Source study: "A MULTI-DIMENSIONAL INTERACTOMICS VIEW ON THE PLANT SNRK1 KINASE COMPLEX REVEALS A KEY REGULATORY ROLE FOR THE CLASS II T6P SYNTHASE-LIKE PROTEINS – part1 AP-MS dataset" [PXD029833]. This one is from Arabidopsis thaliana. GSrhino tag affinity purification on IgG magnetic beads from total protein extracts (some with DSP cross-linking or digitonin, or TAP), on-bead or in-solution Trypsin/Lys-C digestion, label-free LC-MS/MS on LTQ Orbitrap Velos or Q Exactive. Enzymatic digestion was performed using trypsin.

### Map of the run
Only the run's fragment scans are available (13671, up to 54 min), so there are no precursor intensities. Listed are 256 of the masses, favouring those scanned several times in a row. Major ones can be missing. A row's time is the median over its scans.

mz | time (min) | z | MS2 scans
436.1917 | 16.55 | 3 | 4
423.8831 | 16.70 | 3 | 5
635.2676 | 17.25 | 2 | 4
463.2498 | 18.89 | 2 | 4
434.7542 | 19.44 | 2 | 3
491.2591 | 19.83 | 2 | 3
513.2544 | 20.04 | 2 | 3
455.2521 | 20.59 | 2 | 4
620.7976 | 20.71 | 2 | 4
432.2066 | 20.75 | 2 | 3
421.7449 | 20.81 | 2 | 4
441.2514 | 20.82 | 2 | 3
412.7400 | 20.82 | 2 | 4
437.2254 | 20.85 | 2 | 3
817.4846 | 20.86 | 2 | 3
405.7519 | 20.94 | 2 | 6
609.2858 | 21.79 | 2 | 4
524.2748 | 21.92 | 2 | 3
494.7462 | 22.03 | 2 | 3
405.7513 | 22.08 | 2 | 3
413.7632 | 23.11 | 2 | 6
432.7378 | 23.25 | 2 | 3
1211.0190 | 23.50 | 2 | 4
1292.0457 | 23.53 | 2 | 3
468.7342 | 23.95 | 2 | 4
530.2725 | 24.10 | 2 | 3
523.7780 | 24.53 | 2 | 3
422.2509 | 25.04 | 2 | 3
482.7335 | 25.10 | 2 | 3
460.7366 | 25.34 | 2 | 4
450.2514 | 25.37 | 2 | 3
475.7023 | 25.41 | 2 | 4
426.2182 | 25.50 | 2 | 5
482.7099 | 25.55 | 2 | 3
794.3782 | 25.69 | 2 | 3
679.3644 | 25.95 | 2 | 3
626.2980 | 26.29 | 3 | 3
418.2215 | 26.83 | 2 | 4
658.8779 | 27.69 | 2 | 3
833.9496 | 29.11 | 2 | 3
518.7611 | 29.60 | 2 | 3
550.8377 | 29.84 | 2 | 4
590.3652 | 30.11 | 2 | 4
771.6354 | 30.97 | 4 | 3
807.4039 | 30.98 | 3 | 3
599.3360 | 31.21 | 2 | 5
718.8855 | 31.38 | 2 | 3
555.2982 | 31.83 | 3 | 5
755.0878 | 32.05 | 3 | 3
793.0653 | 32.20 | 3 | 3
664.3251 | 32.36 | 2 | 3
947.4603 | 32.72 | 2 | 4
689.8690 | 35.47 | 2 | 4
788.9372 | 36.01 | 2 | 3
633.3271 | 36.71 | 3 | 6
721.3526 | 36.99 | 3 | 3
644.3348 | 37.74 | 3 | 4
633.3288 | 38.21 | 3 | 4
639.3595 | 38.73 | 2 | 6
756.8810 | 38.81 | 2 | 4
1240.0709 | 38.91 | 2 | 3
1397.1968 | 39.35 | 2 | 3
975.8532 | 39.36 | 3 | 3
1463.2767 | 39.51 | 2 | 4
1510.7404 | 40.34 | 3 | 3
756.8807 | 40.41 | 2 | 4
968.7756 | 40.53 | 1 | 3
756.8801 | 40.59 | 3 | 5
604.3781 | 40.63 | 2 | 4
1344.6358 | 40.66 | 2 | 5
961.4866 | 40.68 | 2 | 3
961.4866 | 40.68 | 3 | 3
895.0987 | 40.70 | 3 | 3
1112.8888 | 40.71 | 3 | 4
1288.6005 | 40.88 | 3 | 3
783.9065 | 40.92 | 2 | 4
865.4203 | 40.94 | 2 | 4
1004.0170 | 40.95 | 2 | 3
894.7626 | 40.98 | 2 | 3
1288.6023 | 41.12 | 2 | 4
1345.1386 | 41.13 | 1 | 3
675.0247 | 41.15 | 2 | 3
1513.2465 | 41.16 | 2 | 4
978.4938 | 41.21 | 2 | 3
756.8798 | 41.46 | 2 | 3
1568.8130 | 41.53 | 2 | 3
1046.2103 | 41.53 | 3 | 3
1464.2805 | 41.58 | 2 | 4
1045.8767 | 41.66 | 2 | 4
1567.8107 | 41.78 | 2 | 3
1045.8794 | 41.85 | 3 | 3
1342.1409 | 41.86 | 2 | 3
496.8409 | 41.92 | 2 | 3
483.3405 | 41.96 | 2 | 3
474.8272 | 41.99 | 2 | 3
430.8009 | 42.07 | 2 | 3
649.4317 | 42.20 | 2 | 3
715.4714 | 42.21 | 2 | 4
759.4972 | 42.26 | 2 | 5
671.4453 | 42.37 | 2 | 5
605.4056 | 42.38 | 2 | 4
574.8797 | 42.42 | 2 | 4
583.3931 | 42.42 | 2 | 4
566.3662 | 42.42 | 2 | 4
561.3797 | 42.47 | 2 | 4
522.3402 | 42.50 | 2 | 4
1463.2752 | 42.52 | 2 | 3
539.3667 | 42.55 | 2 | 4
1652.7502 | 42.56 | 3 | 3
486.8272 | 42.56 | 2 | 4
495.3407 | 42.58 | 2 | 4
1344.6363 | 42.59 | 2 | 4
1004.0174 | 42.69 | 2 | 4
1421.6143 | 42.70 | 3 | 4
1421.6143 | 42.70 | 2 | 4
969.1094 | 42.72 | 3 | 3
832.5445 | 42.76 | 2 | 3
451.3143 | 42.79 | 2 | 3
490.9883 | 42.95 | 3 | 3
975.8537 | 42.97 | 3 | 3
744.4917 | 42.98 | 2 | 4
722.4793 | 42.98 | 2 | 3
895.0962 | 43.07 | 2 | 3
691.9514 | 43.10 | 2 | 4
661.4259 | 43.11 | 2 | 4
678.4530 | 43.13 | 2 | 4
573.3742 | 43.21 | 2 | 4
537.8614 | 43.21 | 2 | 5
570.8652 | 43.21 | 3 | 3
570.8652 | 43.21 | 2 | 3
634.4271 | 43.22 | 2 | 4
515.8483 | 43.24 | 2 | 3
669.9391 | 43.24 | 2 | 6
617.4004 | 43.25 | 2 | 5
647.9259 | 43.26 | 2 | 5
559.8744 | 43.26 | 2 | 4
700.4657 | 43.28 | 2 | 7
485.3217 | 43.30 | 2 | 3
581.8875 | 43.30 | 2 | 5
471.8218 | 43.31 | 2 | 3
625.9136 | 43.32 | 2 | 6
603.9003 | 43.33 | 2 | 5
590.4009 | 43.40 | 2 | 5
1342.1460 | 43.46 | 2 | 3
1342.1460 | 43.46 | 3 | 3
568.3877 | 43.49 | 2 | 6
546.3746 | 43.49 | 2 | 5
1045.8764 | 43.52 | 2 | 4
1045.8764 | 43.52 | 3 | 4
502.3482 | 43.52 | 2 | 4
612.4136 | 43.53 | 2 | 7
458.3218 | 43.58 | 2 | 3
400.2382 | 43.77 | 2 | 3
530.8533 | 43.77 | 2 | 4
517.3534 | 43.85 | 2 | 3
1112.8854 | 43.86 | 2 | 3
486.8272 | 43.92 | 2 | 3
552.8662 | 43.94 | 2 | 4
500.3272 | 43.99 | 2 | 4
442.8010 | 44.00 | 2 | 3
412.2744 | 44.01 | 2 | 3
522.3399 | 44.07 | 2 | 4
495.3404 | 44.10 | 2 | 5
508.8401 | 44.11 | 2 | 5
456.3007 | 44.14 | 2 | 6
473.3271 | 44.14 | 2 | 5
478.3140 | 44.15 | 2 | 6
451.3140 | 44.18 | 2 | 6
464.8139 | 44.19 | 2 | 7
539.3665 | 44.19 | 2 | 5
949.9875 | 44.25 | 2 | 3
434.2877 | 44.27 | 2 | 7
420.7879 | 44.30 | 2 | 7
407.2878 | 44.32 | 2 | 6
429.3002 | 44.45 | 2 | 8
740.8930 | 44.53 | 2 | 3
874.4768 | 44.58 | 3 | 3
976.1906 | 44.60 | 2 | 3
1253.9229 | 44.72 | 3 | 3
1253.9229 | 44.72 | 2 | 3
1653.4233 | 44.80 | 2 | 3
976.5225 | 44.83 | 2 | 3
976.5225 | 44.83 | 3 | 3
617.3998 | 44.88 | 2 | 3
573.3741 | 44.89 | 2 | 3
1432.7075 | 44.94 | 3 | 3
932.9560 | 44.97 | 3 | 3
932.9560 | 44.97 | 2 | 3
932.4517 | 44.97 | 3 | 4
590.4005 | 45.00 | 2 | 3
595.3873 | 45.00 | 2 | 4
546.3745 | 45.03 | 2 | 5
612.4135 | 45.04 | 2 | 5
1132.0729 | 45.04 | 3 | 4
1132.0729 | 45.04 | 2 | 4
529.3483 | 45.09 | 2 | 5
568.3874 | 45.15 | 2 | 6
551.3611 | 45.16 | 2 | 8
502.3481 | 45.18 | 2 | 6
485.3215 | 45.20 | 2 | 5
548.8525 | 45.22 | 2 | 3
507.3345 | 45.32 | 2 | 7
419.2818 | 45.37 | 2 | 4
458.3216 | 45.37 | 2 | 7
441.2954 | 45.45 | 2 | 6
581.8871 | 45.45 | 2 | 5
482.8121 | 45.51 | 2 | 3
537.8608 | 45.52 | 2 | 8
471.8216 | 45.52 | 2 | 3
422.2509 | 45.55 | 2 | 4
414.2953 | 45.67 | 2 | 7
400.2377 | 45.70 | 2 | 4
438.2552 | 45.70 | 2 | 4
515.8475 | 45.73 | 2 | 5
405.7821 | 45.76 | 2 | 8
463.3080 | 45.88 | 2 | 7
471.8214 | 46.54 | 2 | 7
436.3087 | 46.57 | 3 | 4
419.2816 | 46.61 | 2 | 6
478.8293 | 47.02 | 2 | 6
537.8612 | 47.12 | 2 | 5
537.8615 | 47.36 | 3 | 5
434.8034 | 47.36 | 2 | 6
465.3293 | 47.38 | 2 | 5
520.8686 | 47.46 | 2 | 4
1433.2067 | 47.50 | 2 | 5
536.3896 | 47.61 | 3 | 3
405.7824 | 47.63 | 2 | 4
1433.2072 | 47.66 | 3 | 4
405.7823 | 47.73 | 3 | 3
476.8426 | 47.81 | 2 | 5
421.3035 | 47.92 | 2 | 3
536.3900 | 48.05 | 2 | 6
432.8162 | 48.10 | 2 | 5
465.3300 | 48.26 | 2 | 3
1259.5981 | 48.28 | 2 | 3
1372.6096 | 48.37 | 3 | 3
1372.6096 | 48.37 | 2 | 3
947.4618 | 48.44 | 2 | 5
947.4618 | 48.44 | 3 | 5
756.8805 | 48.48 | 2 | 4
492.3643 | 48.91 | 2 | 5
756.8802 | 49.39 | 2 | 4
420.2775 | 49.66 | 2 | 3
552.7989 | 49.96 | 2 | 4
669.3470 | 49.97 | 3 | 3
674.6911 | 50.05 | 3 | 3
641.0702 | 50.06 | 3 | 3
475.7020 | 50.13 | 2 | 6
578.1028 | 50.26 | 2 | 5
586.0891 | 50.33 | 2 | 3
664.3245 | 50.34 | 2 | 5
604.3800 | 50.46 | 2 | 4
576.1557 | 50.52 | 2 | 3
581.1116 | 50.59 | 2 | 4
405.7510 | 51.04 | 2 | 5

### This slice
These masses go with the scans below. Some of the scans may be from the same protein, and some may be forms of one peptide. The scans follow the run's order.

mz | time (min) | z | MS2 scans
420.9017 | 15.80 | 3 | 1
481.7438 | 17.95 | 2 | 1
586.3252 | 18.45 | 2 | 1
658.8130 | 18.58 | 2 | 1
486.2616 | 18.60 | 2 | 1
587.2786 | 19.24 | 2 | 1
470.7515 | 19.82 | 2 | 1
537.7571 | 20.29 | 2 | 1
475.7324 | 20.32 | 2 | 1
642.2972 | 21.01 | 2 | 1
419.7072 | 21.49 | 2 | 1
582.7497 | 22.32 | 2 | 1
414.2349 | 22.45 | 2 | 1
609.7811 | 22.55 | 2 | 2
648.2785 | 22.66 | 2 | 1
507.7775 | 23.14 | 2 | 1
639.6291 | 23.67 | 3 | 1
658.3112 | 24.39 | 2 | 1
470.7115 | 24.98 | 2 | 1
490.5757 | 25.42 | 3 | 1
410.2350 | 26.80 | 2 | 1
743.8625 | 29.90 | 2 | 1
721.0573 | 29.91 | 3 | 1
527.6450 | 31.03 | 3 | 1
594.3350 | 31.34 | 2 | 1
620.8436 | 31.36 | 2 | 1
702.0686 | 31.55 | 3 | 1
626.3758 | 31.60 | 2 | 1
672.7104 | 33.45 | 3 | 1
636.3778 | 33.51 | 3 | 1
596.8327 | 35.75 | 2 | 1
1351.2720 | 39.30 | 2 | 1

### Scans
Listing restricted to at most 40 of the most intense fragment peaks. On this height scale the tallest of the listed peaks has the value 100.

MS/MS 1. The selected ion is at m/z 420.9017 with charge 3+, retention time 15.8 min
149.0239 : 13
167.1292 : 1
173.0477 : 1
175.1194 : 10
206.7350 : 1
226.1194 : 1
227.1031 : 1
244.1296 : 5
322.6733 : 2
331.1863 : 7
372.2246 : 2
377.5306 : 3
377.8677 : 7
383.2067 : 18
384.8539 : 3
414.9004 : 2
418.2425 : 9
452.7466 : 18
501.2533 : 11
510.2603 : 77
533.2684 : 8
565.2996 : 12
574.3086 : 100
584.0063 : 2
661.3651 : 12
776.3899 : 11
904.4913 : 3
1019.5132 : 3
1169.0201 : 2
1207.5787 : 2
Peak annotations: 175.1194: y(1) | 226.1194: int GVS-H2O | 244.1296: int GVS | 322.6733: y(6)-NH3²⁺ | 331.1863: y(6)²⁺ | 372.2246: int KGVS | 383.2067: y(11)³⁺ | 414.9004: p-H2O³⁺ | 501.2533: y(10)-H2O²⁺ | 510.2603: y(10)²⁺ | 565.2996: y(11)-H2O²⁺ | 574.3086: y(11)²⁺ | 661.3651: y(6) | 776.3899: y(7) | 1019.5132: y(10)
Leading candidate: LKGVSDSQASIR, probability 85%

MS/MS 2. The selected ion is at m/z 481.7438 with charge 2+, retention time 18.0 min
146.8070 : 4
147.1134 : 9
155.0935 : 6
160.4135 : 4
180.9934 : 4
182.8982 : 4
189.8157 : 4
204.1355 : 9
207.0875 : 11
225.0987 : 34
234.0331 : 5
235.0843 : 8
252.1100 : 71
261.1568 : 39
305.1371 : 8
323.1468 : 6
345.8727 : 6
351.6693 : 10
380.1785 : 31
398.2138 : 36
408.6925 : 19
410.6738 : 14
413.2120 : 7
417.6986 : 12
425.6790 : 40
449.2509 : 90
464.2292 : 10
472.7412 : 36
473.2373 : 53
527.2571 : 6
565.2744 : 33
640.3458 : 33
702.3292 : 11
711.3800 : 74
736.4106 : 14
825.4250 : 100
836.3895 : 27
Peak annotations: 147.1134: y(1) | 204.1355: y(2) | 235.0843: b(2)-NH3 | 252.1100: b(2) | 261.1568: y(3) | 305.1371: b(3)-H2O | 323.1468: b(3) | 351.6693: b(6)²⁺ | 380.1785: b(7)²⁺ | 398.2138: y(4) | 408.6925: b(8)²⁺ | 413.2120: y(8)²⁺ | 472.7412: p-H2O²⁺ | 473.2373: p-NH3²⁺ | 527.2571: y(5) | 565.2744: b(5) | 640.3458: y(6) | 702.3292: b(6) | 711.3800: y(7) | 825.4250: y(8)
Leading candidate: HNAIEHGGK, probability 99%

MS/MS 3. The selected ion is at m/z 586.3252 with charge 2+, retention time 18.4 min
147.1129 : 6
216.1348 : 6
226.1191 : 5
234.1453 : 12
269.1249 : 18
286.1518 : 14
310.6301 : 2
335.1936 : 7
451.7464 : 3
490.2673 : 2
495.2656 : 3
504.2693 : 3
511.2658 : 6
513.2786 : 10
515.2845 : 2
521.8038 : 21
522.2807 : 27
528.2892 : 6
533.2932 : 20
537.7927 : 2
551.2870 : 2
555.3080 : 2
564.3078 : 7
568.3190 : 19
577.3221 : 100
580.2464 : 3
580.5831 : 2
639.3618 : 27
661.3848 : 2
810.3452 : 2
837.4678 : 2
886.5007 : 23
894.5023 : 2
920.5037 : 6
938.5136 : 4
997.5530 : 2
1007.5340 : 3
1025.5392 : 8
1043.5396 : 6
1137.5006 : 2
Peak annotations: none made
Leading candidate: no peptide assigned

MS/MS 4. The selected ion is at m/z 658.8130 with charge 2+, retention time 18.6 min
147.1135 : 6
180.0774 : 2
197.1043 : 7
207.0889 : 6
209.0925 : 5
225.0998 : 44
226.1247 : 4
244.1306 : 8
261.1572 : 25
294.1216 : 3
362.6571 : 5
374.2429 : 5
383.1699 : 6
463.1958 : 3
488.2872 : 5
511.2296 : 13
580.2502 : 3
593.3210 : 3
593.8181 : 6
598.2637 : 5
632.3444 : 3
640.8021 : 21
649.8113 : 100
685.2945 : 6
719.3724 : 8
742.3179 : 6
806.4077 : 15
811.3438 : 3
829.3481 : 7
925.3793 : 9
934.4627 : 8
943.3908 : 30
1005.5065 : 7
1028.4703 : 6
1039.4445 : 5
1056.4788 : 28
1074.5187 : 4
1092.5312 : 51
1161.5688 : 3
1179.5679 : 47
Peak annotations: 147.1135: y(1) | 197.1043: a(2) | 207.0889: b(2)-H2O | 225.0998: b(2) | 244.1306: y(2)-NH3 | 261.1572: y(2) | 294.1216: b(3)-H2O | 362.6571: b(8)-H2O²⁺ | 374.2429: y(3) | 383.1699: b(4) | 463.1958: b(10)-H2O²⁺ | 488.2872: y(4) | 511.2296: b(5) | 580.2502: b(6)-H2O | 598.2637: b(6) | 632.3444: y(6) | 649.8113: p-H2O²⁺ | 685.2945: b(7) | 719.3724: y(7) | 742.3179: b(8) | 806.4077: y(8) | 811.3438: b(9)-H2O | 829.3481: b(9) | 925.3793: b(10)-H2O | 934.4627: y(9) | 943.3908: b(10) | 1005.5065: y(10) | 1039.4445: b(11)-NH3 | 1056.4788: b(11) | 1074.5187: y(11)-H2O | 1092.5312: y(11) | 1161.5688: y(12)-H2O | 1179.5679: y(12)
Leading candidate: HSSAQSSGSNINK, probability 99%

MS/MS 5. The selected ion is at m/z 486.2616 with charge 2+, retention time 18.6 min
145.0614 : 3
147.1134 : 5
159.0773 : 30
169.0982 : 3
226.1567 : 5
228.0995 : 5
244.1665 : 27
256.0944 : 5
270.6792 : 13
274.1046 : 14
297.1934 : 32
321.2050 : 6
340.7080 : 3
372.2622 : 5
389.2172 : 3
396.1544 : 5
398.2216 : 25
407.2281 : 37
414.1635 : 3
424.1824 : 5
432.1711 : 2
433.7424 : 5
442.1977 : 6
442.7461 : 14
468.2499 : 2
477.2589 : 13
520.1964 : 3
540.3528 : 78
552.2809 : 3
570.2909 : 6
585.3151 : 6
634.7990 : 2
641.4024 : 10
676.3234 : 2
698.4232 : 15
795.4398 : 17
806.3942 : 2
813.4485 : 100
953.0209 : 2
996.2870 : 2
Peak annotations: 147.1134: y(1) | 159.0773: b(2) | 169.0982: int PA | 226.1567: y(2)-H2O | 244.1665: y(2) | 256.0944: b(3)-H2O | 270.6792: y(5)²⁺ | 274.1046: b(3) | 297.1934: int PAK | 321.2050: y(6)²⁺ | 340.7080: y(7)-H2O²⁺ | 372.2622: y(3) | 398.2216: y(8)-H2O²⁺ | 407.2281: y(8)²⁺ | 414.1635: b(5)-H2O | 432.1711: b(5) | 433.7424: y(9)-H2O²⁺ | 442.7461: y(9)²⁺ | 477.2589: p-H2O²⁺ | 540.3528: y(5) | 641.4024: y(6) | 698.4232: y(7) | 795.4398: y(8)-H2O | 813.4485: y(8)
Leading candidate: SAN(+0.98)GTPAKPK, probability 99%

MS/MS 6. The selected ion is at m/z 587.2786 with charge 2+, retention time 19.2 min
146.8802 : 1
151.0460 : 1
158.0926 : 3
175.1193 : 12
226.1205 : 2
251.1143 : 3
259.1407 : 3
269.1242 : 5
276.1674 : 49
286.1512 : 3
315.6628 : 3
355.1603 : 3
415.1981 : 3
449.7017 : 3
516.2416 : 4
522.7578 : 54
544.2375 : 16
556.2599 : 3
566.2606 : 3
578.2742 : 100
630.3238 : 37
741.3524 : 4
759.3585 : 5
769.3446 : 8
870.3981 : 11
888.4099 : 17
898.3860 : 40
Peak annotations: 158.0926: y(1)-NH3 | 175.1193: y(1) | 226.1205: int PQ | 259.1407: y(2)-NH3 | 269.1242: b(2)-NH3 | 276.1674: y(2) | 286.1512: b(2) | 315.6628: y(5)²⁺ | 355.1603: int EPQ | 415.1981: b(3) | 449.7017: b(7)²⁺ | 516.2416: y(4)-NH3 | 522.7578: y(8)²⁺ | 544.2375: b(4) | 578.2742: p-H2O²⁺ | 630.3238: y(5) | 741.3524: y(6)-H2O | 759.3585: y(6) | 769.3446: b(6) | 870.3981: y(7)-H2O | 888.4099: y(7) | 898.3860: b(7)
Leading candidate: EREEPQETR, probability 99%

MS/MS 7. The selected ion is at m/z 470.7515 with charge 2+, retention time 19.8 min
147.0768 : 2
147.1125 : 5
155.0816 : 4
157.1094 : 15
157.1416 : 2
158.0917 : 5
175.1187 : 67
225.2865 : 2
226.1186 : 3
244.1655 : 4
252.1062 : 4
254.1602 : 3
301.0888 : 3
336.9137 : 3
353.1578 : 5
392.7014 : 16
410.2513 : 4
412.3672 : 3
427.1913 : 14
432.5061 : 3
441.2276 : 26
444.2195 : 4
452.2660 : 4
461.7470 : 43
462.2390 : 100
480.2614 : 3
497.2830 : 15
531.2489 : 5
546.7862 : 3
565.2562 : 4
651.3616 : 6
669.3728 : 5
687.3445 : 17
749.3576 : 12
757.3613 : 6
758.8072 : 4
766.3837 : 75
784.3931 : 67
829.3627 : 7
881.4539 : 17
Peak annotations: 155.0816: int PG | 157.1094: y(1)-H2O | 158.0917: y(1)-NH3 | 175.1187: y(1) | 254.1602: b(2) | 392.7014: y(8)²⁺ | 410.2513: b(4) | 427.1913: y(4)-NH3 | 444.2195: y(4) | 461.7470: p-H2O²⁺ | 462.2390: p-NH3²⁺ | 480.2614: b(5)-NH3 | 497.2830: b(5) | 531.2489: y(5) | 651.3616: b(7) | 687.3445: y(7) | 749.3576: b(8)-NH3 | 766.3837: b(8) | 784.3931: y(8)
Leading candidate: RPGVSPGDR, probability 99%

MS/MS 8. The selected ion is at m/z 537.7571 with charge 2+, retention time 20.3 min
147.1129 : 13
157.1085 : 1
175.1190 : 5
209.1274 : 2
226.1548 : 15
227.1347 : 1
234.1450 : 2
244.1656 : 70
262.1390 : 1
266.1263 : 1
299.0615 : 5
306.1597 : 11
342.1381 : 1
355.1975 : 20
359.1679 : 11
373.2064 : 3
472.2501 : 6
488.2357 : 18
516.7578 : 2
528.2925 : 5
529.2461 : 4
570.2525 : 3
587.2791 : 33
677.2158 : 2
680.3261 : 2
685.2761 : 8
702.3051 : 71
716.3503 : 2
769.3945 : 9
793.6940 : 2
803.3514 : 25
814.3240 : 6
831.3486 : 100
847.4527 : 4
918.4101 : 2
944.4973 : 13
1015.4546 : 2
Peak annotations: 147.1129: y(1) | 226.1548: y(2)-H2O | 244.1656: y(2) | 342.1381: b(3)-NH3 | 355.1975: y(3)-H2O | 359.1679: b(3) | 373.2064: y(3) | 472.2501: b(4) | 488.2357: y(4) | 529.2461: p-NH3²⁺ | 570.2525: b(5)-NH3 | 587.2791: b(5) | 685.2761: b(6)-NH3 | 702.3051: b(6) | 716.3503: y(6) | 803.3514: a(7) | 814.3240: b(7)-NH3 | 831.3486: b(7) | 918.4101: y(8)
Leading candidate: RSDIDDEPK, probability 99%

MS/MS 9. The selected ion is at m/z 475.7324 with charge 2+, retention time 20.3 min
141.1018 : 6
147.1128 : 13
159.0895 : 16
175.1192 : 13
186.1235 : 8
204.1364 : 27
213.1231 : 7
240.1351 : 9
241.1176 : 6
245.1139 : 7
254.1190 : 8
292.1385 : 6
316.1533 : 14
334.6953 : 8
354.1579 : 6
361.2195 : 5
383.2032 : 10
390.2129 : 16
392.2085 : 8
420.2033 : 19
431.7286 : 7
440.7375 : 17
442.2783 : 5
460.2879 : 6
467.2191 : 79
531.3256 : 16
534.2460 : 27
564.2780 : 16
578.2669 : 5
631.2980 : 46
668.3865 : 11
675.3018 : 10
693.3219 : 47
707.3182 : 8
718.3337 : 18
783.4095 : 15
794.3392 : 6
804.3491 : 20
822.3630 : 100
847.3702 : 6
Peak annotations: 147.1128: y(1) | 159.0895: W immonium | 186.1235: y(2)-H2O | 204.1364: y(2) | 240.1351: b(2)-H2O | 241.1176: b(2)-NH3 | 390.2129: y(3) | 467.2191: p-NH3²⁺ | 564.2780: y(5) | 675.3018: y(6)-H2O | 693.3219: y(6) | 804.3491: b(7) | 822.3630: y(7)
Leading candidate: KEESSWGK, probability 99%

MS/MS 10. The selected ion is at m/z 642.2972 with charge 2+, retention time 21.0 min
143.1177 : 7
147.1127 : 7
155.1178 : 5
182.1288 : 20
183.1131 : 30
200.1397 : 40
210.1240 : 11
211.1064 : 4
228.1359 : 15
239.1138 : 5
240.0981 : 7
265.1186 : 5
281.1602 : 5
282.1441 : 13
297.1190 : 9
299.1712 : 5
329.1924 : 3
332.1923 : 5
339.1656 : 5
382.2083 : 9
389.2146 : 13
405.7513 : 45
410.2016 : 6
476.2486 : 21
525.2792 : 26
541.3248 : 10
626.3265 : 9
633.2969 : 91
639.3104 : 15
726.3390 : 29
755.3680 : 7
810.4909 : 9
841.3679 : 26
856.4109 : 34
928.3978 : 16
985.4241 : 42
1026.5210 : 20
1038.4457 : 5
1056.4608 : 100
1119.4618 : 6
Peak annotations: 147.1127: y(1) | 200.1397: a(2) | 210.1240: b(2)-H2O | 211.1064: b(2)-NH3 | 228.1359: b(2) | 281.1602: b(3)-H2O | 282.1441: b(3)-NH3 | 299.1712: b(3) | 332.1923: y(3) | 339.1656: b(4)-NH3 | 389.2146: y(4) | 476.2486: y(5) | 633.2969: p-H2O²⁺ | 639.3104: y(6) | 726.3390: y(7) | 841.3679: y(8) | 928.3978: y(9) | 985.4241: y(10) | 1038.4457: y(11)-H2O | 1056.4608: y(11) | 1119.4618: b(12)-H2O
Leading candidate: QVAGSDSYSGGQK, probability 99%

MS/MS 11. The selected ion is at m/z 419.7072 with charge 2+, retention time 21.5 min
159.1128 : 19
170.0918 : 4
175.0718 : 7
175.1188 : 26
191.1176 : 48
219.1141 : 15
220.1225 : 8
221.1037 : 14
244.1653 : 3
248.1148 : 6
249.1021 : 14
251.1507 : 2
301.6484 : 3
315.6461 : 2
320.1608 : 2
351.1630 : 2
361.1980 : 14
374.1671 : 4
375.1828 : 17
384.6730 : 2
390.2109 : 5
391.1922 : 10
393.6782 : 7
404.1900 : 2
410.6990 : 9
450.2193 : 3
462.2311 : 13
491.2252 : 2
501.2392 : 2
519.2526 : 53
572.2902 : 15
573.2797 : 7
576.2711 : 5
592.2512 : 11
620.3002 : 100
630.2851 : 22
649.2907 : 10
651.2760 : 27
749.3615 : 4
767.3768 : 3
Peak annotations: 175.1188: y(1) | 191.1176: a(2) | 219.1141: b(2) | 301.6484: y(6)-H2O²⁺ | 320.1608: b(3) | 374.1671: y(3)-NH3 | 375.1828: y(7)-H2O²⁺ | 391.1922: y(3) | 410.6990: p-H2O²⁺ | 462.2311: y(4) | 501.2392: y(5)-H2O | 519.2526: y(5) | 620.3002: y(6) | 749.3615: y(7)-H2O
Leading candidate: AFTGASER, probability 99%

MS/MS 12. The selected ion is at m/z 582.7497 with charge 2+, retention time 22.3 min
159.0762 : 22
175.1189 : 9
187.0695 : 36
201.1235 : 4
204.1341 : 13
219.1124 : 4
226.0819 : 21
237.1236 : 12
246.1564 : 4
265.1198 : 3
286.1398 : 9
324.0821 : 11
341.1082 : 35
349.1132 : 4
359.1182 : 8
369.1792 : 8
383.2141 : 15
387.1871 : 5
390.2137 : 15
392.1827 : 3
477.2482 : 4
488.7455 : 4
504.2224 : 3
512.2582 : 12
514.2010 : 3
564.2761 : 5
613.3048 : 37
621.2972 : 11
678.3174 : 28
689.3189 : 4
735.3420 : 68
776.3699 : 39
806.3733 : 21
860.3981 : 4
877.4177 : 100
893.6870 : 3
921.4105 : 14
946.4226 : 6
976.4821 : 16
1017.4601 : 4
Peak annotations: 204.1341: y(2) | 226.0819: b(2)-H2O | 341.1082: b(3)-H2O | 359.1182: b(3) | 390.2137: y(3) | 477.2482: y(4) | 564.2761: y(5) | 621.2972: y(6) | 678.3174: y(7) | 735.3420: y(8) | 806.3733: y(9) | 921.4105: y(10)
Leading candidate: ENDAGGGSSWGK, probability 99%
Probably mixed in: DAVTYTEHAR [z=2] - 175.1189: y(1) | 187.0695: b(2) | 246.1564: y(2) | 286.1398: b(3) | 383.2141: y(3) | 387.1871: b(4) | 512.2582: y(4) | 613.3048: y(5) | 776.3699: y(6) | 877.4177: y(7) | 976.4821: y(8)

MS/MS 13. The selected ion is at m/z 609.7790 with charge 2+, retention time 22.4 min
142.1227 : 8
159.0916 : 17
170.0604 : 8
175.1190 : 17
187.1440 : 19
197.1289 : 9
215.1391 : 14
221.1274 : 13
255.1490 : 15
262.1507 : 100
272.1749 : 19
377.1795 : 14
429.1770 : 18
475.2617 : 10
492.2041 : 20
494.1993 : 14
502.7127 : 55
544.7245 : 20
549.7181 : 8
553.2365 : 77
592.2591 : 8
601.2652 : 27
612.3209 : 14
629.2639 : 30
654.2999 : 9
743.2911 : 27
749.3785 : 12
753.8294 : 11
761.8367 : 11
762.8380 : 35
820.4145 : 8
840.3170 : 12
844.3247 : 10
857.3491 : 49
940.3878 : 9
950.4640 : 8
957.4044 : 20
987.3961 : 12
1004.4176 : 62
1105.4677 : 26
Peak annotations: 175.1190: y(1) | 187.1440: a(2) | 197.1289: b(2)-H2O | 215.1391: b(2) | 262.1507: y(2) | 377.1795: y(3) | 429.1770: y(7)²⁺ | 492.2041: y(4) | 494.1993: y(8)-NH3²⁺ | 502.7127: y(8)²⁺ | 544.7245: y(9)-NH3²⁺ | 553.2365: y(9)²⁺ | 601.2652: p-NH3²⁺ | 629.2639: y(5) | 840.3170: y(7)-NH3 | 857.3491: y(7) | 940.3878: b(8)-NH3 | 957.4044: b(8) | 987.3961: y(8)-NH3 | 1004.4176: y(8) | 1105.4677: y(9)
Leading candidate: ITFNNHDDSR, probability 99%

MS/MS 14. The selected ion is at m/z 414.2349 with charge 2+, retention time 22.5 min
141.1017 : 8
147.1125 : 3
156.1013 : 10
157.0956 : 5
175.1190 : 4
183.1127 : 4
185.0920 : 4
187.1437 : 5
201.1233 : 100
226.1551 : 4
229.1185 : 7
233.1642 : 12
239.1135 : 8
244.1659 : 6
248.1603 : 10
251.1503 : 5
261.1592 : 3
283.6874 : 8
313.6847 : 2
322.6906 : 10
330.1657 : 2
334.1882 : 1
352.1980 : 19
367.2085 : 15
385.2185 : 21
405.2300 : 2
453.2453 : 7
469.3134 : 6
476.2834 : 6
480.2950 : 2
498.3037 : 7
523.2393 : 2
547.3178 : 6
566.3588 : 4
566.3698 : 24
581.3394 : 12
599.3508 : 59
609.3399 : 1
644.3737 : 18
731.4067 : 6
Peak annotations: 147.1125: y(1) | 201.1233: a(2) | 229.1185: b(2) | 239.1135: int HT | 248.1603: y(2) | 251.1503: int IH | 330.1657: b(3) | 334.1882: int TIH-H2O | 352.1980: int TIH | 367.2085: y(3)-H2O | 385.2185: y(3) | 405.2300: p-H2O²⁺ | 453.2453: int TIHT | 480.2950: y(4)-H2O | 498.3037: y(4) | 581.3394: y(5)-H2O | 599.3508: y(5)
Leading candidate: DITIHTK, probability 95%

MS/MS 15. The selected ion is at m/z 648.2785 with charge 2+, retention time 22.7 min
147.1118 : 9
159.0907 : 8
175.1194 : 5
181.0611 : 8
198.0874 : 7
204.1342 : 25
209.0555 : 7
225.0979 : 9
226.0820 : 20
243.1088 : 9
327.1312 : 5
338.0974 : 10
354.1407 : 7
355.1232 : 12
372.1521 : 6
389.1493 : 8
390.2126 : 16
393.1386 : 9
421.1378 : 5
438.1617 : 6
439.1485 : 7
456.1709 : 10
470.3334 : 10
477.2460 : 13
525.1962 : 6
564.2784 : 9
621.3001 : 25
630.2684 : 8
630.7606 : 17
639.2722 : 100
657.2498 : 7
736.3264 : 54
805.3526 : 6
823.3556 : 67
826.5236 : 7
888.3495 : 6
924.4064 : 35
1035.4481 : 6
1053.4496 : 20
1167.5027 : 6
Peak annotations: 147.1118: y(1) | 159.0907: W immonium | 204.1342: y(2) | 225.0979: b(2)-H2O | 226.0820: b(2)-NH3 | 243.1088: b(2) | 354.1407: b(3)-H2O | 355.1232: b(3)-NH3 | 372.1521: b(3) | 390.2126: y(3) | 456.1709: b(4)-NH3 | 477.2460: y(4) | 564.2784: y(5) | 621.3001: y(6) | 639.2722: p-H2O²⁺ | 657.2498: b(6)-H2O | 736.3264: y(7) | 805.3526: y(8)-H2O | 823.3556: y(8) | 924.4064: y(9) | 1035.4481: y(10)-H2O | 1053.4496: y(10) | 1167.5027: y(11)
Leading candidate: QNETSN(+0.98)GSSWGK, probability 99%

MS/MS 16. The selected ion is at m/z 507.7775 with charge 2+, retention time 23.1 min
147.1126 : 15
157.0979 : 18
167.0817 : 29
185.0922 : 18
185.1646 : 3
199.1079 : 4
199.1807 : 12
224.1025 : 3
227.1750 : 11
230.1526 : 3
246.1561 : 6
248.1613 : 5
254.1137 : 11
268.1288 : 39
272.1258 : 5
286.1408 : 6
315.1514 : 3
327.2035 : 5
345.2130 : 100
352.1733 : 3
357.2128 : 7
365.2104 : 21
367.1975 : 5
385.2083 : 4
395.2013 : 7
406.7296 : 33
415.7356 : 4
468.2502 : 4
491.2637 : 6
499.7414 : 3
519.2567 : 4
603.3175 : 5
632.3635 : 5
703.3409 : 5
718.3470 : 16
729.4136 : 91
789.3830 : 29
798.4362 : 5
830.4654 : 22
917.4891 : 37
Peak annotations: 147.1126: y(1) | 157.0979: a(2) | 167.0817: b(2)-H2O | 185.0922: b(2) | 199.1079: int TP | 230.1526: y(2)-H2O | 248.1613: y(2) | 254.1137: int PSS-H2O | 268.1288: b(3)-H2O | 272.1258: int PSS | 286.1408: b(3) | 327.2035: y(3)-H2O | 345.2130: y(3) | 365.2104: y(7)²⁺ | 385.2083: int PSSI | 406.7296: y(8)-H2O²⁺ | 415.7356: y(8)²⁺ | 632.3635: y(6) | 729.4136: y(7) | 830.4654: y(8) | 917.4891: y(9)
Leading candidate: PSTPSSIPTK, probability 99%

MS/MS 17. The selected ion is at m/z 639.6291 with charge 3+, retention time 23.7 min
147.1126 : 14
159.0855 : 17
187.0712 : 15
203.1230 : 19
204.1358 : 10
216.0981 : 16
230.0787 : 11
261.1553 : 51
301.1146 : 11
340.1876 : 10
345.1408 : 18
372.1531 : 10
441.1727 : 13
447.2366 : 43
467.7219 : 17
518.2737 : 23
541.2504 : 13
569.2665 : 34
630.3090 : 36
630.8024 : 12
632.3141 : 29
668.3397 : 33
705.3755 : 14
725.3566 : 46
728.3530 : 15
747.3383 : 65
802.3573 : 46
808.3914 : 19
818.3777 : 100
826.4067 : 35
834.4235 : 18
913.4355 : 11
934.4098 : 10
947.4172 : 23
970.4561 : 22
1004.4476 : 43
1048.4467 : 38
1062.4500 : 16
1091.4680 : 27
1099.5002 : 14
Peak annotations: 147.1126: y(1) | 187.0712: int GE | 204.1358: y(2) | 230.0787: int ND | 261.1553: y(3) | 301.1146: int ADN | 345.1408: int SGEA | 372.1531: int ADNA | 441.1727: int PNND | 447.2366: y(4) | 518.2737: y(5) | 541.2504: b(11)-H2O²⁺ | 569.2665: b(5) | 632.3141: y(6) | 668.3397: b(6) | 725.3566: b(7) | 747.3383: y(7) | 808.3914: b(8)-H2O | 818.3777: y(8) | 826.4067: b(8) | 913.4355: b(9) | 947.4172: y(9) | 970.4561: b(10) | 1004.4476: y(10) | 1091.4680: y(11) | 1099.5002: b(11)
Leading candidate: KPNNDVGTSGEADNAWGGK, probability 99%

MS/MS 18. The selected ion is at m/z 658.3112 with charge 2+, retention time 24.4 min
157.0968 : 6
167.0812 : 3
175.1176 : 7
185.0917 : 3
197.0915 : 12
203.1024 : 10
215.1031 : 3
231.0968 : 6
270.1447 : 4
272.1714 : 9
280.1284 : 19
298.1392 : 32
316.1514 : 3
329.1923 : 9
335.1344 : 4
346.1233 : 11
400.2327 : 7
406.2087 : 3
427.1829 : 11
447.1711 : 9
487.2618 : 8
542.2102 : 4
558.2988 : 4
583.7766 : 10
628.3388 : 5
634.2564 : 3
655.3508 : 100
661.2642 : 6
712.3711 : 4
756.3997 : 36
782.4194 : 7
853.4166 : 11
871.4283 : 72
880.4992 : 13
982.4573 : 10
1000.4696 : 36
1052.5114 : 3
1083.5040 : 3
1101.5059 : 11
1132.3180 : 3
Peak annotations: 175.1176: y(1) | 185.0917: int TT-H2O | 197.0915: b(2)-H2O | 203.1024: int TT | 215.1031: b(2) | 231.0968: int TE | 270.1447: int TPA | 272.1714: y(2) | 298.1392: b(3)-H2O | 316.1514: b(3) | 329.1923: y(3) | 346.1233: int TED | 400.2327: y(4) | 427.1829: b(4)-H2O | 447.1711: int TTED | 487.2618: y(5) | 542.2102: b(5)-H2O | 558.2988: y(6) | 655.3508: y(7) | 661.2642: b(6) | 756.3997: y(8) | 853.4166: y(9)-H2O | 871.4283: y(9) | 982.4573: y(10)-H2O | 1000.4696: y(10) | 1083.5040: y(11)-H2O | 1101.5059: y(11)
Leading candidate: (+42.01)-ATTEDTPASAGPR, probability 99%

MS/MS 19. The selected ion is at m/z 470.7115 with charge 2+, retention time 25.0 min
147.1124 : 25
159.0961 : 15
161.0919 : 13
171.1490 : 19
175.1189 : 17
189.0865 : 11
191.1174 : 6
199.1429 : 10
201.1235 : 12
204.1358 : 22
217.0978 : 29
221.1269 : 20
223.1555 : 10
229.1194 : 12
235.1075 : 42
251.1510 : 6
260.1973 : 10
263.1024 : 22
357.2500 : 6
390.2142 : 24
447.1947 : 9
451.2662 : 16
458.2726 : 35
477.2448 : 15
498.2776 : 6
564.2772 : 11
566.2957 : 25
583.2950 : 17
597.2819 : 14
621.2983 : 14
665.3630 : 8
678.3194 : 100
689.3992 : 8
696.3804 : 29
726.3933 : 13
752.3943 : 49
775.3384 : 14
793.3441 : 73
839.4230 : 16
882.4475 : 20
Peak annotations: 147.1124: y(1) | 204.1358: y(2) | 235.1075: a(2) | 263.1024: b(2) | 390.2142: y(3) | 477.2448: y(4) | 564.2772: y(5) | 621.2983: y(6) | 678.3194: y(7) | 775.3384: y(8)-H2O | 793.3441: y(8)
Leading candidate: FDGGSSWGK, probability 99%

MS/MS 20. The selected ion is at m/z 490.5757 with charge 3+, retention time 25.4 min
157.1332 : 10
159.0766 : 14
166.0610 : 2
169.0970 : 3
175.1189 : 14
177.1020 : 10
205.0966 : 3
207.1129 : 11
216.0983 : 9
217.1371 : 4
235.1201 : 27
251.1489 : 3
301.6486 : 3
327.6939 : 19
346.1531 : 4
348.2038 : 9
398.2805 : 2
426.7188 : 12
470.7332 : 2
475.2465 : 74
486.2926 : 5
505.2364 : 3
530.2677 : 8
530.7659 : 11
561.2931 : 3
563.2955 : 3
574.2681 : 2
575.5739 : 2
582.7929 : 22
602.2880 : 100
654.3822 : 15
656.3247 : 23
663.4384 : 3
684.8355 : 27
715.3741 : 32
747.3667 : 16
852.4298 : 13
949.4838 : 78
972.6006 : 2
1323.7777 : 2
Peak annotations: 159.0766: b(2) | 175.1189: y(1) | 177.1020: int GF-CO | 205.0966: int GF | 216.0983: int SQ | 235.1201: int PH | 251.1489: int HL | 301.6486: y(5)²⁺ | 348.2038: int PHL | 426.7188: y(7)²⁺ | 475.2465: y(8)²⁺ | 505.2364: y(4) | 530.2677: y(9)-H2O²⁺ | 530.7659: y(9)-NH3²⁺ | 582.7929: y(10)²⁺ | 602.2880: y(5) | 656.3247: y(11)²⁺ | 684.8355: y(12)²⁺ | 715.3741: y(6) | 852.4298: y(7) | 949.4838: y(8)
Leading candidate: TGFSQPHLPNSER, probability 99%

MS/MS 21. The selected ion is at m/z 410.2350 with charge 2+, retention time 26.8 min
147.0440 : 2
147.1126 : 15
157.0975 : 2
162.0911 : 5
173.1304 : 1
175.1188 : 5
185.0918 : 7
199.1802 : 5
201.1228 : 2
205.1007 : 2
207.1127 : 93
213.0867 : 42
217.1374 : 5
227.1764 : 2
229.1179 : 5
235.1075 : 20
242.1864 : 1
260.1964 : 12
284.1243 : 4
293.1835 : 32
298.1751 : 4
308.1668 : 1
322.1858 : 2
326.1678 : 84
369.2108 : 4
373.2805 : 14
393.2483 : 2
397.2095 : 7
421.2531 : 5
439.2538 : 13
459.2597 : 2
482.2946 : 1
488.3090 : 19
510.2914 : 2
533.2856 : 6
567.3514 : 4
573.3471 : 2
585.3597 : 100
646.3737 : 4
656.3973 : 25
Peak annotations: 147.1126: y(1) | 185.0918: int PD-CO | 199.1802: int LI-CO | 201.1228: int DL-CO | 207.1127: a(2) | 213.0867: int PD | 227.1764: int LI | 229.1179: int DL | 235.1075: b(2) | 242.1864: y(2)-H2O | 260.1964: y(2) | 284.1243: int APD | 293.1835: y(5)²⁺ | 326.1678: int PDL | 373.2805: y(3) | 397.2095: int APDL | 439.2538: int PDLI | 488.3090: y(4) | 567.3514: y(5)-H2O | 585.3597: y(5) | 656.3973: y(6)
Leading candidate: YAPDLIK, probability 99%

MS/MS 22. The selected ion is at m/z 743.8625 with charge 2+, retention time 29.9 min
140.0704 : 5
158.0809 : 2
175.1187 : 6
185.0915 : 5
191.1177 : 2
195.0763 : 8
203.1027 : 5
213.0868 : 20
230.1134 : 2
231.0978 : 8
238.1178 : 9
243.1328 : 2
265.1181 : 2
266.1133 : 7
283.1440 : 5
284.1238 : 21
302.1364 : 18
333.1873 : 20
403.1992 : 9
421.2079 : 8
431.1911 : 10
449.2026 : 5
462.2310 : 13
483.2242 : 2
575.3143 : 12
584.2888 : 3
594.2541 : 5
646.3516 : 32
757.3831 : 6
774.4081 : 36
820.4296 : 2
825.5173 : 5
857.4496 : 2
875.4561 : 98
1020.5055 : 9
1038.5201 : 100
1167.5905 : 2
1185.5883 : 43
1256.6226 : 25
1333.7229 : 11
Peak annotations: 175.1187: y(1) | 203.1027: a(2) | 213.0868: b(2)-H2O | 230.1134: int TQ | 231.0978: b(2) | 243.1328: int LE | 265.1181: int YT | 284.1238: b(3)-H2O | 302.1364: b(3) | 333.1873: y(3) | 421.2079: a(4) | 431.1911: b(4)-H2O | 449.2026: b(4) | 462.2310: y(4) | 483.2242: int TAFY | 575.3143: y(5) | 584.2888: y(10)-H2O²⁺ | 594.2541: b(5)-H2O | 646.3516: y(6) | 757.3831: y(7)-NH3 | 774.4081: y(7) | 857.4496: y(8)-H2O | 875.4561: y(8) | 1020.5055: y(9)-H2O | 1038.5201: y(9) | 1185.5883: y(10) | 1256.6226: y(11)
Leading candidate: ETAFYTQALEGTR, probability 99%

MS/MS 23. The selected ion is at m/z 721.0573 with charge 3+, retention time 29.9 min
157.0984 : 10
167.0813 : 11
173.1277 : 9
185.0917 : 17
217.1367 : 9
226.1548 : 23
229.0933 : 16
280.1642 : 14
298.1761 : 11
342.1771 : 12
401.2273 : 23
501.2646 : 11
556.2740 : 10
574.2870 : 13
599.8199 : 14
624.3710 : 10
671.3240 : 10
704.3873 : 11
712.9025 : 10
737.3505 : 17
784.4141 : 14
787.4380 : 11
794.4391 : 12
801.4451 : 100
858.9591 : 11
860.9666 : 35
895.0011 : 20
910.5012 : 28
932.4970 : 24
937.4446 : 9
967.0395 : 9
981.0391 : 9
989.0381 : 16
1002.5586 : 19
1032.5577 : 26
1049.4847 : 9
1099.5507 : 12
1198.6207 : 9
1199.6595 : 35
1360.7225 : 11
Peak annotations: 157.0984: a(2) | 167.0813: b(2)-H2O | 185.0917: b(2) | 226.1548: int PK | 280.1642: b(3)-H2O | 298.1761: b(3) | 401.2273: y(8)²⁺ | 556.2740: b(5)-H2O | 574.2870: b(5) | 624.3710: int PKPTTV | 704.3873: y(7) | 712.9025: y(14)²⁺ | 737.3505: b(6) | 784.4141: y(8)-NH3 | 794.4391: y(15)²⁺ | 801.4451: y(8) | 858.9591: y(16)²⁺ | 932.4970: y(17)²⁺ | 989.0381: y(18)²⁺ | 1032.5577: y(19)²⁺ | 1199.6595: y(12) | 1360.7225: b(12)
Leading candidate: PSLFEYPKPTTVPTANTAVK, probability 90%

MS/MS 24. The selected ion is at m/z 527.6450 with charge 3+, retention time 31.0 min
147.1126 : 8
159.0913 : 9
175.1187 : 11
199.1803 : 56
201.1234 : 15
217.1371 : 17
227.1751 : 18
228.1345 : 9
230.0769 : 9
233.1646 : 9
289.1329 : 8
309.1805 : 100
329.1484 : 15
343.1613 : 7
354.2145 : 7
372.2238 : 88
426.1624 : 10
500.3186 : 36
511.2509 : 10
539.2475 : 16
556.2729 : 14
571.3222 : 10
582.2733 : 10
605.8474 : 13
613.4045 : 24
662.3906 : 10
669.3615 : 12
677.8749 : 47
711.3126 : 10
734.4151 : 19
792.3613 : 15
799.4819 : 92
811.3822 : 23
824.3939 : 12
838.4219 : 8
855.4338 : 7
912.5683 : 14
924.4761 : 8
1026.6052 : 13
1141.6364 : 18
Peak annotations: 147.1126: y(1) | 159.0913: W immonium | 199.1803: a(2) | 201.1234: y(2)-NH3 | 227.1751: b(2) | 228.1345: int NI | 230.0769: int DN | 343.1613: int DNI | 354.2145: y(4)-H2O | 372.2238: y(4) | 500.3186: y(5) | 571.3222: y(10)²⁺ | 613.4045: y(6) | 669.3615: b(7) | 677.8749: y(13)²⁺ | 734.4151: y(14)²⁺ | 799.4819: y(7) | 912.5683: y(8) | 1026.6052: y(9) | 1141.6364: y(10)
Leading candidate: ILGGVDNIWIKPGAK, probability 99%

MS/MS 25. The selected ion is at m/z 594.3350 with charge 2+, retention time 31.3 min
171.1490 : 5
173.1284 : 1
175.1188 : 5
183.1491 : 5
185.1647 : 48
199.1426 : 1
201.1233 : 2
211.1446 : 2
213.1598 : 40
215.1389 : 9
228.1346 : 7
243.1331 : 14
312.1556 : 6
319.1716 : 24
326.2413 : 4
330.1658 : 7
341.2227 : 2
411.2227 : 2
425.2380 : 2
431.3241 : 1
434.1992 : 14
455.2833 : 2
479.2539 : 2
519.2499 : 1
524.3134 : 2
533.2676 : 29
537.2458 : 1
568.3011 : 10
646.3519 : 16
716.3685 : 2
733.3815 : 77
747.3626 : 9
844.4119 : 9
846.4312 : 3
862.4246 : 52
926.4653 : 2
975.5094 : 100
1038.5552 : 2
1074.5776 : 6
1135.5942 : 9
Peak annotations: 173.1284: int SI-CO | 175.1188: y(1) | 185.1647: a(2) | 201.1233: int SI | 213.1598: b(2) | 215.1389: int LE-CO | 243.1331: int LE | 312.1556: int LES-H2O | 319.1716: y(3) | 326.2413: b(3) | 330.1658: int LES | 434.1992: y(4) | 455.2833: b(4) | 479.2539: y(9)-H2O²⁺ | 533.2676: y(5) | 646.3519: y(6) | 733.3815: y(7) | 844.4119: y(8)-H2O | 862.4246: y(8) | 975.5094: y(9) | 1074.5776: y(10)
Leading candidate: LVLESIVDSGR, probability 99%

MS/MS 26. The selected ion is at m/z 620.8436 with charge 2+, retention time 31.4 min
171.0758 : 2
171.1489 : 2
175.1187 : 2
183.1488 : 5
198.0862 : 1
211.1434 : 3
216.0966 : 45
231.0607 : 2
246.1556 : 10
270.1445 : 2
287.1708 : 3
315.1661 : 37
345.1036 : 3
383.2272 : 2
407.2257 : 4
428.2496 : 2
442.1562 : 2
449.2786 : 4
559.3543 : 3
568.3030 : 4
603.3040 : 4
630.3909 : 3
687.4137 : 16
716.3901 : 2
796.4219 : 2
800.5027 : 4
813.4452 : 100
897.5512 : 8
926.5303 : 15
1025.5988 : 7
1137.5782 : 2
Peak annotations: 175.1187: y(1) | 183.1488: int IP-CO | 198.0862: b(2)-H2O | 211.1434: int IP | 216.0966: b(2) | 246.1556: y(2) | 287.1708: a(3) | 315.1661: b(3) | 407.2257: y(7)²⁺ | 428.2496: b(4) | 603.3040: y(5) | 716.3901: y(6) | 796.4219: y(7)-NH3 | 813.4452: y(7) | 926.5303: y(8) | 1025.5988: y(9)
Leading candidate: TNVIPIIEDAR, probability 90%
Probably mixed in: DDNPIGATLIGR [z=2] - 231.0607: b(2) | 345.1036: b(3) | 442.1562: b(4) | 559.3543: y(5) | 630.3909: y(6) | 687.4137: y(7) | 800.5027: y(8) | 897.5512: y(9)

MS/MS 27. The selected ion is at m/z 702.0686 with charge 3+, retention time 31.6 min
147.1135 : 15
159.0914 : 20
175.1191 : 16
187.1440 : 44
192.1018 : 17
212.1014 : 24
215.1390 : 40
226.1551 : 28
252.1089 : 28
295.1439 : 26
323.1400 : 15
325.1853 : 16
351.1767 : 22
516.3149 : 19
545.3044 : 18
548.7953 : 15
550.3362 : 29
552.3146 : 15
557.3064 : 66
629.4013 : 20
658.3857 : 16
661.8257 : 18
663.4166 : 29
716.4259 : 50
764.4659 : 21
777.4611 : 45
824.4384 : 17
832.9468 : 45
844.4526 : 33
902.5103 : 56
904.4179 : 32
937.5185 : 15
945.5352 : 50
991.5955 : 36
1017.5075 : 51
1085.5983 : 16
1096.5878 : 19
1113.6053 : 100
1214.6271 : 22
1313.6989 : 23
Peak annotations: 147.1135: y(1) | 159.0914: W immonium | 187.1440: a(2) | 212.1014: int NP | 215.1390: b(2) | 226.1551: int PK | 325.1853: int PVQ | 516.3149: y(4) | 548.7953: y(9)-NH3²⁺ | 550.3362: int PKPVQ | 552.3146: int PVQLN | 557.3064: y(9)²⁺ | 629.4013: y(5) | 663.4166: int PKPVQL | 716.4259: y(6) | 764.4659: b(7) | 902.5103: y(7) | 945.5352: y(16)²⁺ | 991.5955: b(9) | 1096.5878: y(9)-NH3 | 1113.6053: y(9)
Leading candidate: ITPKPVQLNPNWSLLQQK, probability 99%

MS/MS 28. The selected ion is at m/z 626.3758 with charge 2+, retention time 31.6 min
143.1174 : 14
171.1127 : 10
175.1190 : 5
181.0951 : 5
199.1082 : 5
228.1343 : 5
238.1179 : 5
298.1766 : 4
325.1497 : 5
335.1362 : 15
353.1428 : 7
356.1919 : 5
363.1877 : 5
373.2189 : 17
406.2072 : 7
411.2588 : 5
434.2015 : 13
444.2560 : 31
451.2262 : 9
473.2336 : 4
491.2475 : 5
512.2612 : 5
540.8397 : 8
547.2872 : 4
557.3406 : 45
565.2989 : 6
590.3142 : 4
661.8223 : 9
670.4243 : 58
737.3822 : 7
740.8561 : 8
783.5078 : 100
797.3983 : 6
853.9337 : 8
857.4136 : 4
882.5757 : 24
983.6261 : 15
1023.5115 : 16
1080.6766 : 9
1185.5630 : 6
Peak annotations: 171.1127: int PT-CO | 175.1190: y(1) | 181.0951: int PT-H2O | 199.1082: int PT | 298.1766: int PTV | 353.1428: b(4)-NH3 | 356.1919: y(3)-NH3 | 373.2189: y(3) | 411.2588: int PTVL | 444.2560: y(4) | 451.2262: b(5)-H2O | 540.8397: y(10)²⁺ | 557.3406: y(5) | 565.2989: b(6)-NH3 | 670.4243: y(6) | 783.5078: y(7) | 882.5757: y(8) | 983.6261: y(9) | 1080.6766: y(10)
Leading candidate: NGPTVLILAPTR, probability 99%

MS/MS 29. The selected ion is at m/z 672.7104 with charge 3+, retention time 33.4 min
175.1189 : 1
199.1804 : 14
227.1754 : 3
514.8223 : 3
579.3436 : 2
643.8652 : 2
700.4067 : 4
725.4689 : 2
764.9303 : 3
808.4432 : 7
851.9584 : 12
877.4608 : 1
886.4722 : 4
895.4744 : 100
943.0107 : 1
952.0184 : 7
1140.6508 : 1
Peak annotations: 175.1189: y(1) | 199.1804: a(2) | 227.1754: b(2) | 514.8223: y(8)²⁺ | 579.3436: y(9)²⁺ | 643.8652: y(10)²⁺ | 700.4067: y(11)²⁺ | 725.4689: y(6) | 764.9303: y(12)²⁺ | 808.4432: y(13)²⁺ | 851.9584: y(14)²⁺ | 886.4722: y(15)-H2O²⁺ | 895.4744: y(15)²⁺ | 943.0107: y(16)-H2O²⁺ | 952.0184: y(16)²⁺ | 1140.6508: y(9)-NH3
Leading candidate: LISSSELEEFRPLIQVR, probability 99%

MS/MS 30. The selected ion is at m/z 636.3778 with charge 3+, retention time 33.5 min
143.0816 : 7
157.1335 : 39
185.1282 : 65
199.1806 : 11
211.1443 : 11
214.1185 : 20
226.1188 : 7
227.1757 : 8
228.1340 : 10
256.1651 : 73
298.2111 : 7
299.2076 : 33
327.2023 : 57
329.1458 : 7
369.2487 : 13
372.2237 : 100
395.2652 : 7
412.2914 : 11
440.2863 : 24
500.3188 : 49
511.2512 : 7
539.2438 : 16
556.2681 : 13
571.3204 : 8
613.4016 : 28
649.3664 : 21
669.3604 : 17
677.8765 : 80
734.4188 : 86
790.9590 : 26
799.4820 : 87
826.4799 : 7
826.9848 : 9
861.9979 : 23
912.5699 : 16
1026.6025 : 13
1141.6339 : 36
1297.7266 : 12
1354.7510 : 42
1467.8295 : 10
Against scan 24, the neutral mass is about 326.20 Da heavier. The peaks in common include scan 24's y(6), y(7), y(8), y(9), y(10), y(10)²⁺, y(13)²⁺ and y(14)²⁺.
Peak annotations: 143.0816: int AA | 157.1335: a(2) | 185.1282: b(2) | 199.1806: int IL-CO | 214.1185: int AAA | 226.1188: int PGA | 227.1757: int IL | 228.1340: int NI | 256.1651: b(3) | 298.2111: int AIL | 299.2076: a(4) | 327.2023: b(4) | 329.1458: int VDN | 369.2487: int AAIL | 372.2237: y(4) | 412.2914: a(5) | 440.2863: b(5) | 500.3188: y(5) | 571.3204: y(10)²⁺ | 613.4016: y(6) | 649.3664: y(12)²⁺ | 669.3604: y(13)-NH3²⁺ | 677.8765: y(13)²⁺ | 734.4188: y(14)²⁺ | 790.9590: y(15)²⁺ | 799.4820: y(7) | 826.4799: y(16)²⁺ | 826.9848: y(16)²⁺ M+1 | 861.9979: y(17)²⁺ | 912.5699: y(8) | 1026.6025: y(9) | 1141.6339: y(10) | 1297.7266: y(12) | 1354.7510: y(13) | 1467.8295: y(14)
Leading candidate: LAAAILGGVDNIWIKPGAK, probability 99%

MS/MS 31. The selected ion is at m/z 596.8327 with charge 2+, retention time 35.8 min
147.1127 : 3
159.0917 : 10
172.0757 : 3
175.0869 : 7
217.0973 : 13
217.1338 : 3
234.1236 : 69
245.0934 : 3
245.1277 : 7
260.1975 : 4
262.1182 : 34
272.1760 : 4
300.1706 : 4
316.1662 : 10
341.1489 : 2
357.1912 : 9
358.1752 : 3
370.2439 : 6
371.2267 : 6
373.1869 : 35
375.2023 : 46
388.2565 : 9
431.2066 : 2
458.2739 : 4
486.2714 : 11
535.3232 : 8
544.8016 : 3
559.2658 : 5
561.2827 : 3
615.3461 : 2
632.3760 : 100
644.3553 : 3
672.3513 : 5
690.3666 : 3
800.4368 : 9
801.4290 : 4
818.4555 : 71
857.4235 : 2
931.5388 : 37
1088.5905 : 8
Peak annotations: 147.1127: y(1) | 159.0917: W immonium | 217.1338: int PF-CO | 234.1236: a(2) | 245.0934: b(2)-NH3 | 245.1277: int PF | 260.1975: y(2) | 262.1182: b(2) | 272.1760: int LW-CO | 300.1706: int LW | 357.1912: b(3)-H2O | 358.1752: b(3)-NH3 | 370.2439: y(3)-H2O | 371.2267: y(3)-NH3 | 373.1869: int PFQ | 375.2023: b(3) | 388.2565: y(3) | 431.2066: int WPF | 486.2714: int PFQL | 535.3232: y(4) | 559.2658: int WPFQ | 561.2827: b(4) | 615.3461: y(5)-NH3 | 632.3760: y(5) | 801.4290: y(6)-NH3 | 818.4555: y(6) | 931.5388: y(7)
Leading candidate: NFLWPFQLK, probability 99%

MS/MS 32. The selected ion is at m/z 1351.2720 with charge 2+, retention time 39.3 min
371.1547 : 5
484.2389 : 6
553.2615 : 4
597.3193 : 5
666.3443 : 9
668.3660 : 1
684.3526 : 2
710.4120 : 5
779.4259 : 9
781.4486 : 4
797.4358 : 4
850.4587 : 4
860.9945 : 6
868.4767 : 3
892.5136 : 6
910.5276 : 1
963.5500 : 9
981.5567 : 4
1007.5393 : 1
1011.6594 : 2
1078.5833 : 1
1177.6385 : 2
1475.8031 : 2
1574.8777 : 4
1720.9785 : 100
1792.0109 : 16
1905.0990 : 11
Peak annotations: 371.1547: int PASD | 484.2389: int PASDL | 553.2615: b(6)-H2O | 597.3193: int PASDLI | 666.3443: b(7)-H2O | 684.3526: b(7) | 779.4259: b(8)-H2O | 797.4358: b(8) | 860.9945: y(17)²⁺ | 892.5136: b(9)-H2O | 910.5276: b(9) | 963.5500: b(10)-H2O | 981.5567: b(10) | 1011.6594: y(10) | 1720.9785: y(17) | 1792.0109: y(18) | 1905.0990: y(19)
Leading candidate: SLPASDLILAPPVSVDDLALAVINAVK, probability 60%

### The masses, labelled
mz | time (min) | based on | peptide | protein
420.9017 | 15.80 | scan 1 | LKGVSDSQASIR | ILA
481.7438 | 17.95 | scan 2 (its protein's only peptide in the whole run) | HNAIEHGGK | RING-type E3 ubiquitin transferase (A0A7G2EW26) (rests on one peptide)
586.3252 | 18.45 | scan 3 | unlabelled | -
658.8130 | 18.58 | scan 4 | HSSAQSSGSNINK | GBF-interacting protein 1 N-terminal domain-containing protein (Q9LVK1)
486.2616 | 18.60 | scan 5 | SAN(+0.98)GTPAKPK | U1-type domain-containing protein (Q8LFS1)
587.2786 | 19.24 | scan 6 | EREEPQETR | SKIP
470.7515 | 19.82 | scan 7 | RPGVSPGDR | EBP2
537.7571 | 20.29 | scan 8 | RSDIDDEPK | CBF1-interacting co-repressor CIR N-terminal domain-containing protein (A0A654F1U4)
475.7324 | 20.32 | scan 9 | KEESSWGK | RDM3
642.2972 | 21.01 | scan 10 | QVAGSDSYSGGQK | RDM3
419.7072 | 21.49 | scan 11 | AFTGASER | SKIP
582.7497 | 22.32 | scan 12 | ENDAGGGSSWGK | RDM3
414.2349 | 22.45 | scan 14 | DITIHTK | CLPP2
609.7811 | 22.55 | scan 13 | ITFNNHDDSR | EIF(ISO)4E
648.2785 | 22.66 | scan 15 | QNETSN(+0.98)GSSWGK | RDM3
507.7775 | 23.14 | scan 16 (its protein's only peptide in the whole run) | PSTPSSIPTK | At5g47030 (rests on one peptide)
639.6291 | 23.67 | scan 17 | KPNNDVGTSGEADNAWGGK | RDM3
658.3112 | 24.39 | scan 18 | (+42.01)-ATTEDTPASAGPR | RH40
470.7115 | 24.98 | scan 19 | FDGGSSWGK | RDM3
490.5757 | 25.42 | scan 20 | TGFSQPHLPNSER | RH40
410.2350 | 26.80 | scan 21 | YAPDLIK | RH40
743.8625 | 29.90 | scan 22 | ETAFYTQALEGTR | EBP2
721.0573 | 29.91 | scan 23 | PSLFEYPKPTTVPTANTAVK | RPN2A
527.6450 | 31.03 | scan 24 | ILGGVDNIWIKPGAK | FIB1 (or a close relative)
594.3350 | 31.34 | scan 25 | LVLESIVDSGR | U1-type domain-containing protein (Q8LFS1)
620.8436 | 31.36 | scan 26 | TNVIPIIEDAR | FIB1 (or a close relative)
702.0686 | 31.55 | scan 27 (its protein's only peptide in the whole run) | ITPKPVQLNPNWSLLQQK | RNA exonuclease 4 (Q8LAA0) (rests on one peptide)
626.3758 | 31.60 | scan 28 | NGPTVLILAPTR | RH40
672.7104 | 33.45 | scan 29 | LISSSELEEFRPLIQVR | RDM3
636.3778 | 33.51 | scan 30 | LAAAILGGVDNIWIKPGAK | FIB1 (or a close relative)
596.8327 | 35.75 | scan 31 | NFLWPFQLK | RPL7B (or a close relative)
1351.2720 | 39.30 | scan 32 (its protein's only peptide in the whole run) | SLPASDLILAPPVSVDDLALAVINAVK (uncertain) | NAD(P)-binding domain-containing protein (A0A5S9WKU3), if the peptide is right (rests on one peptide)

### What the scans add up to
- Scans 5 and 25: 2 peptides of U1-type domain-containing protein (Q8LFS1). These scans cover residues 65-74 and 233-243 of its 275 residues.
- Scans 6 and 11: 2 peptides of SNW/SKI-interacting protein (SKIP, O80653). These scans cover residues 383-391 and 530-537 of its 613 residues.
- Scans 7 and 22: 2 peptides of Probable rRNA-processing protein EBP2 homolog (EBP2, Q9LUJ5). These scans cover residues 94-106 and 225-233 of its 293 residues.
- Scans 9, 10, 12, 15, 17, 19 and 29: 7 peptides of Protein RNA-directed DNA methylation 3 (RDM3, F4JW79). These scans cover residues 9-21, 303-319, 849-856, 997-1005, 1147-1158, 1269-1280 and 1452-1470 of its 1493 residues.
- Scans 18, 20, 21 and 28: 4 peptides of DEAD-box ATP-dependent RNA helicase 40 (RH40, Q9SQV1). These scans cover residues 2-14, 235-247, 506-517 and 790-796 of its 1088 residues.
- Scans 24, 26 and 30: 3 peptides of rRNA 2'-O-methyltransferase fibrillarin 1 (FIB1, Q9FEF8). These scans cover residues 128-146 and 192-202 of its 308 residues. Each could also come from a close relative.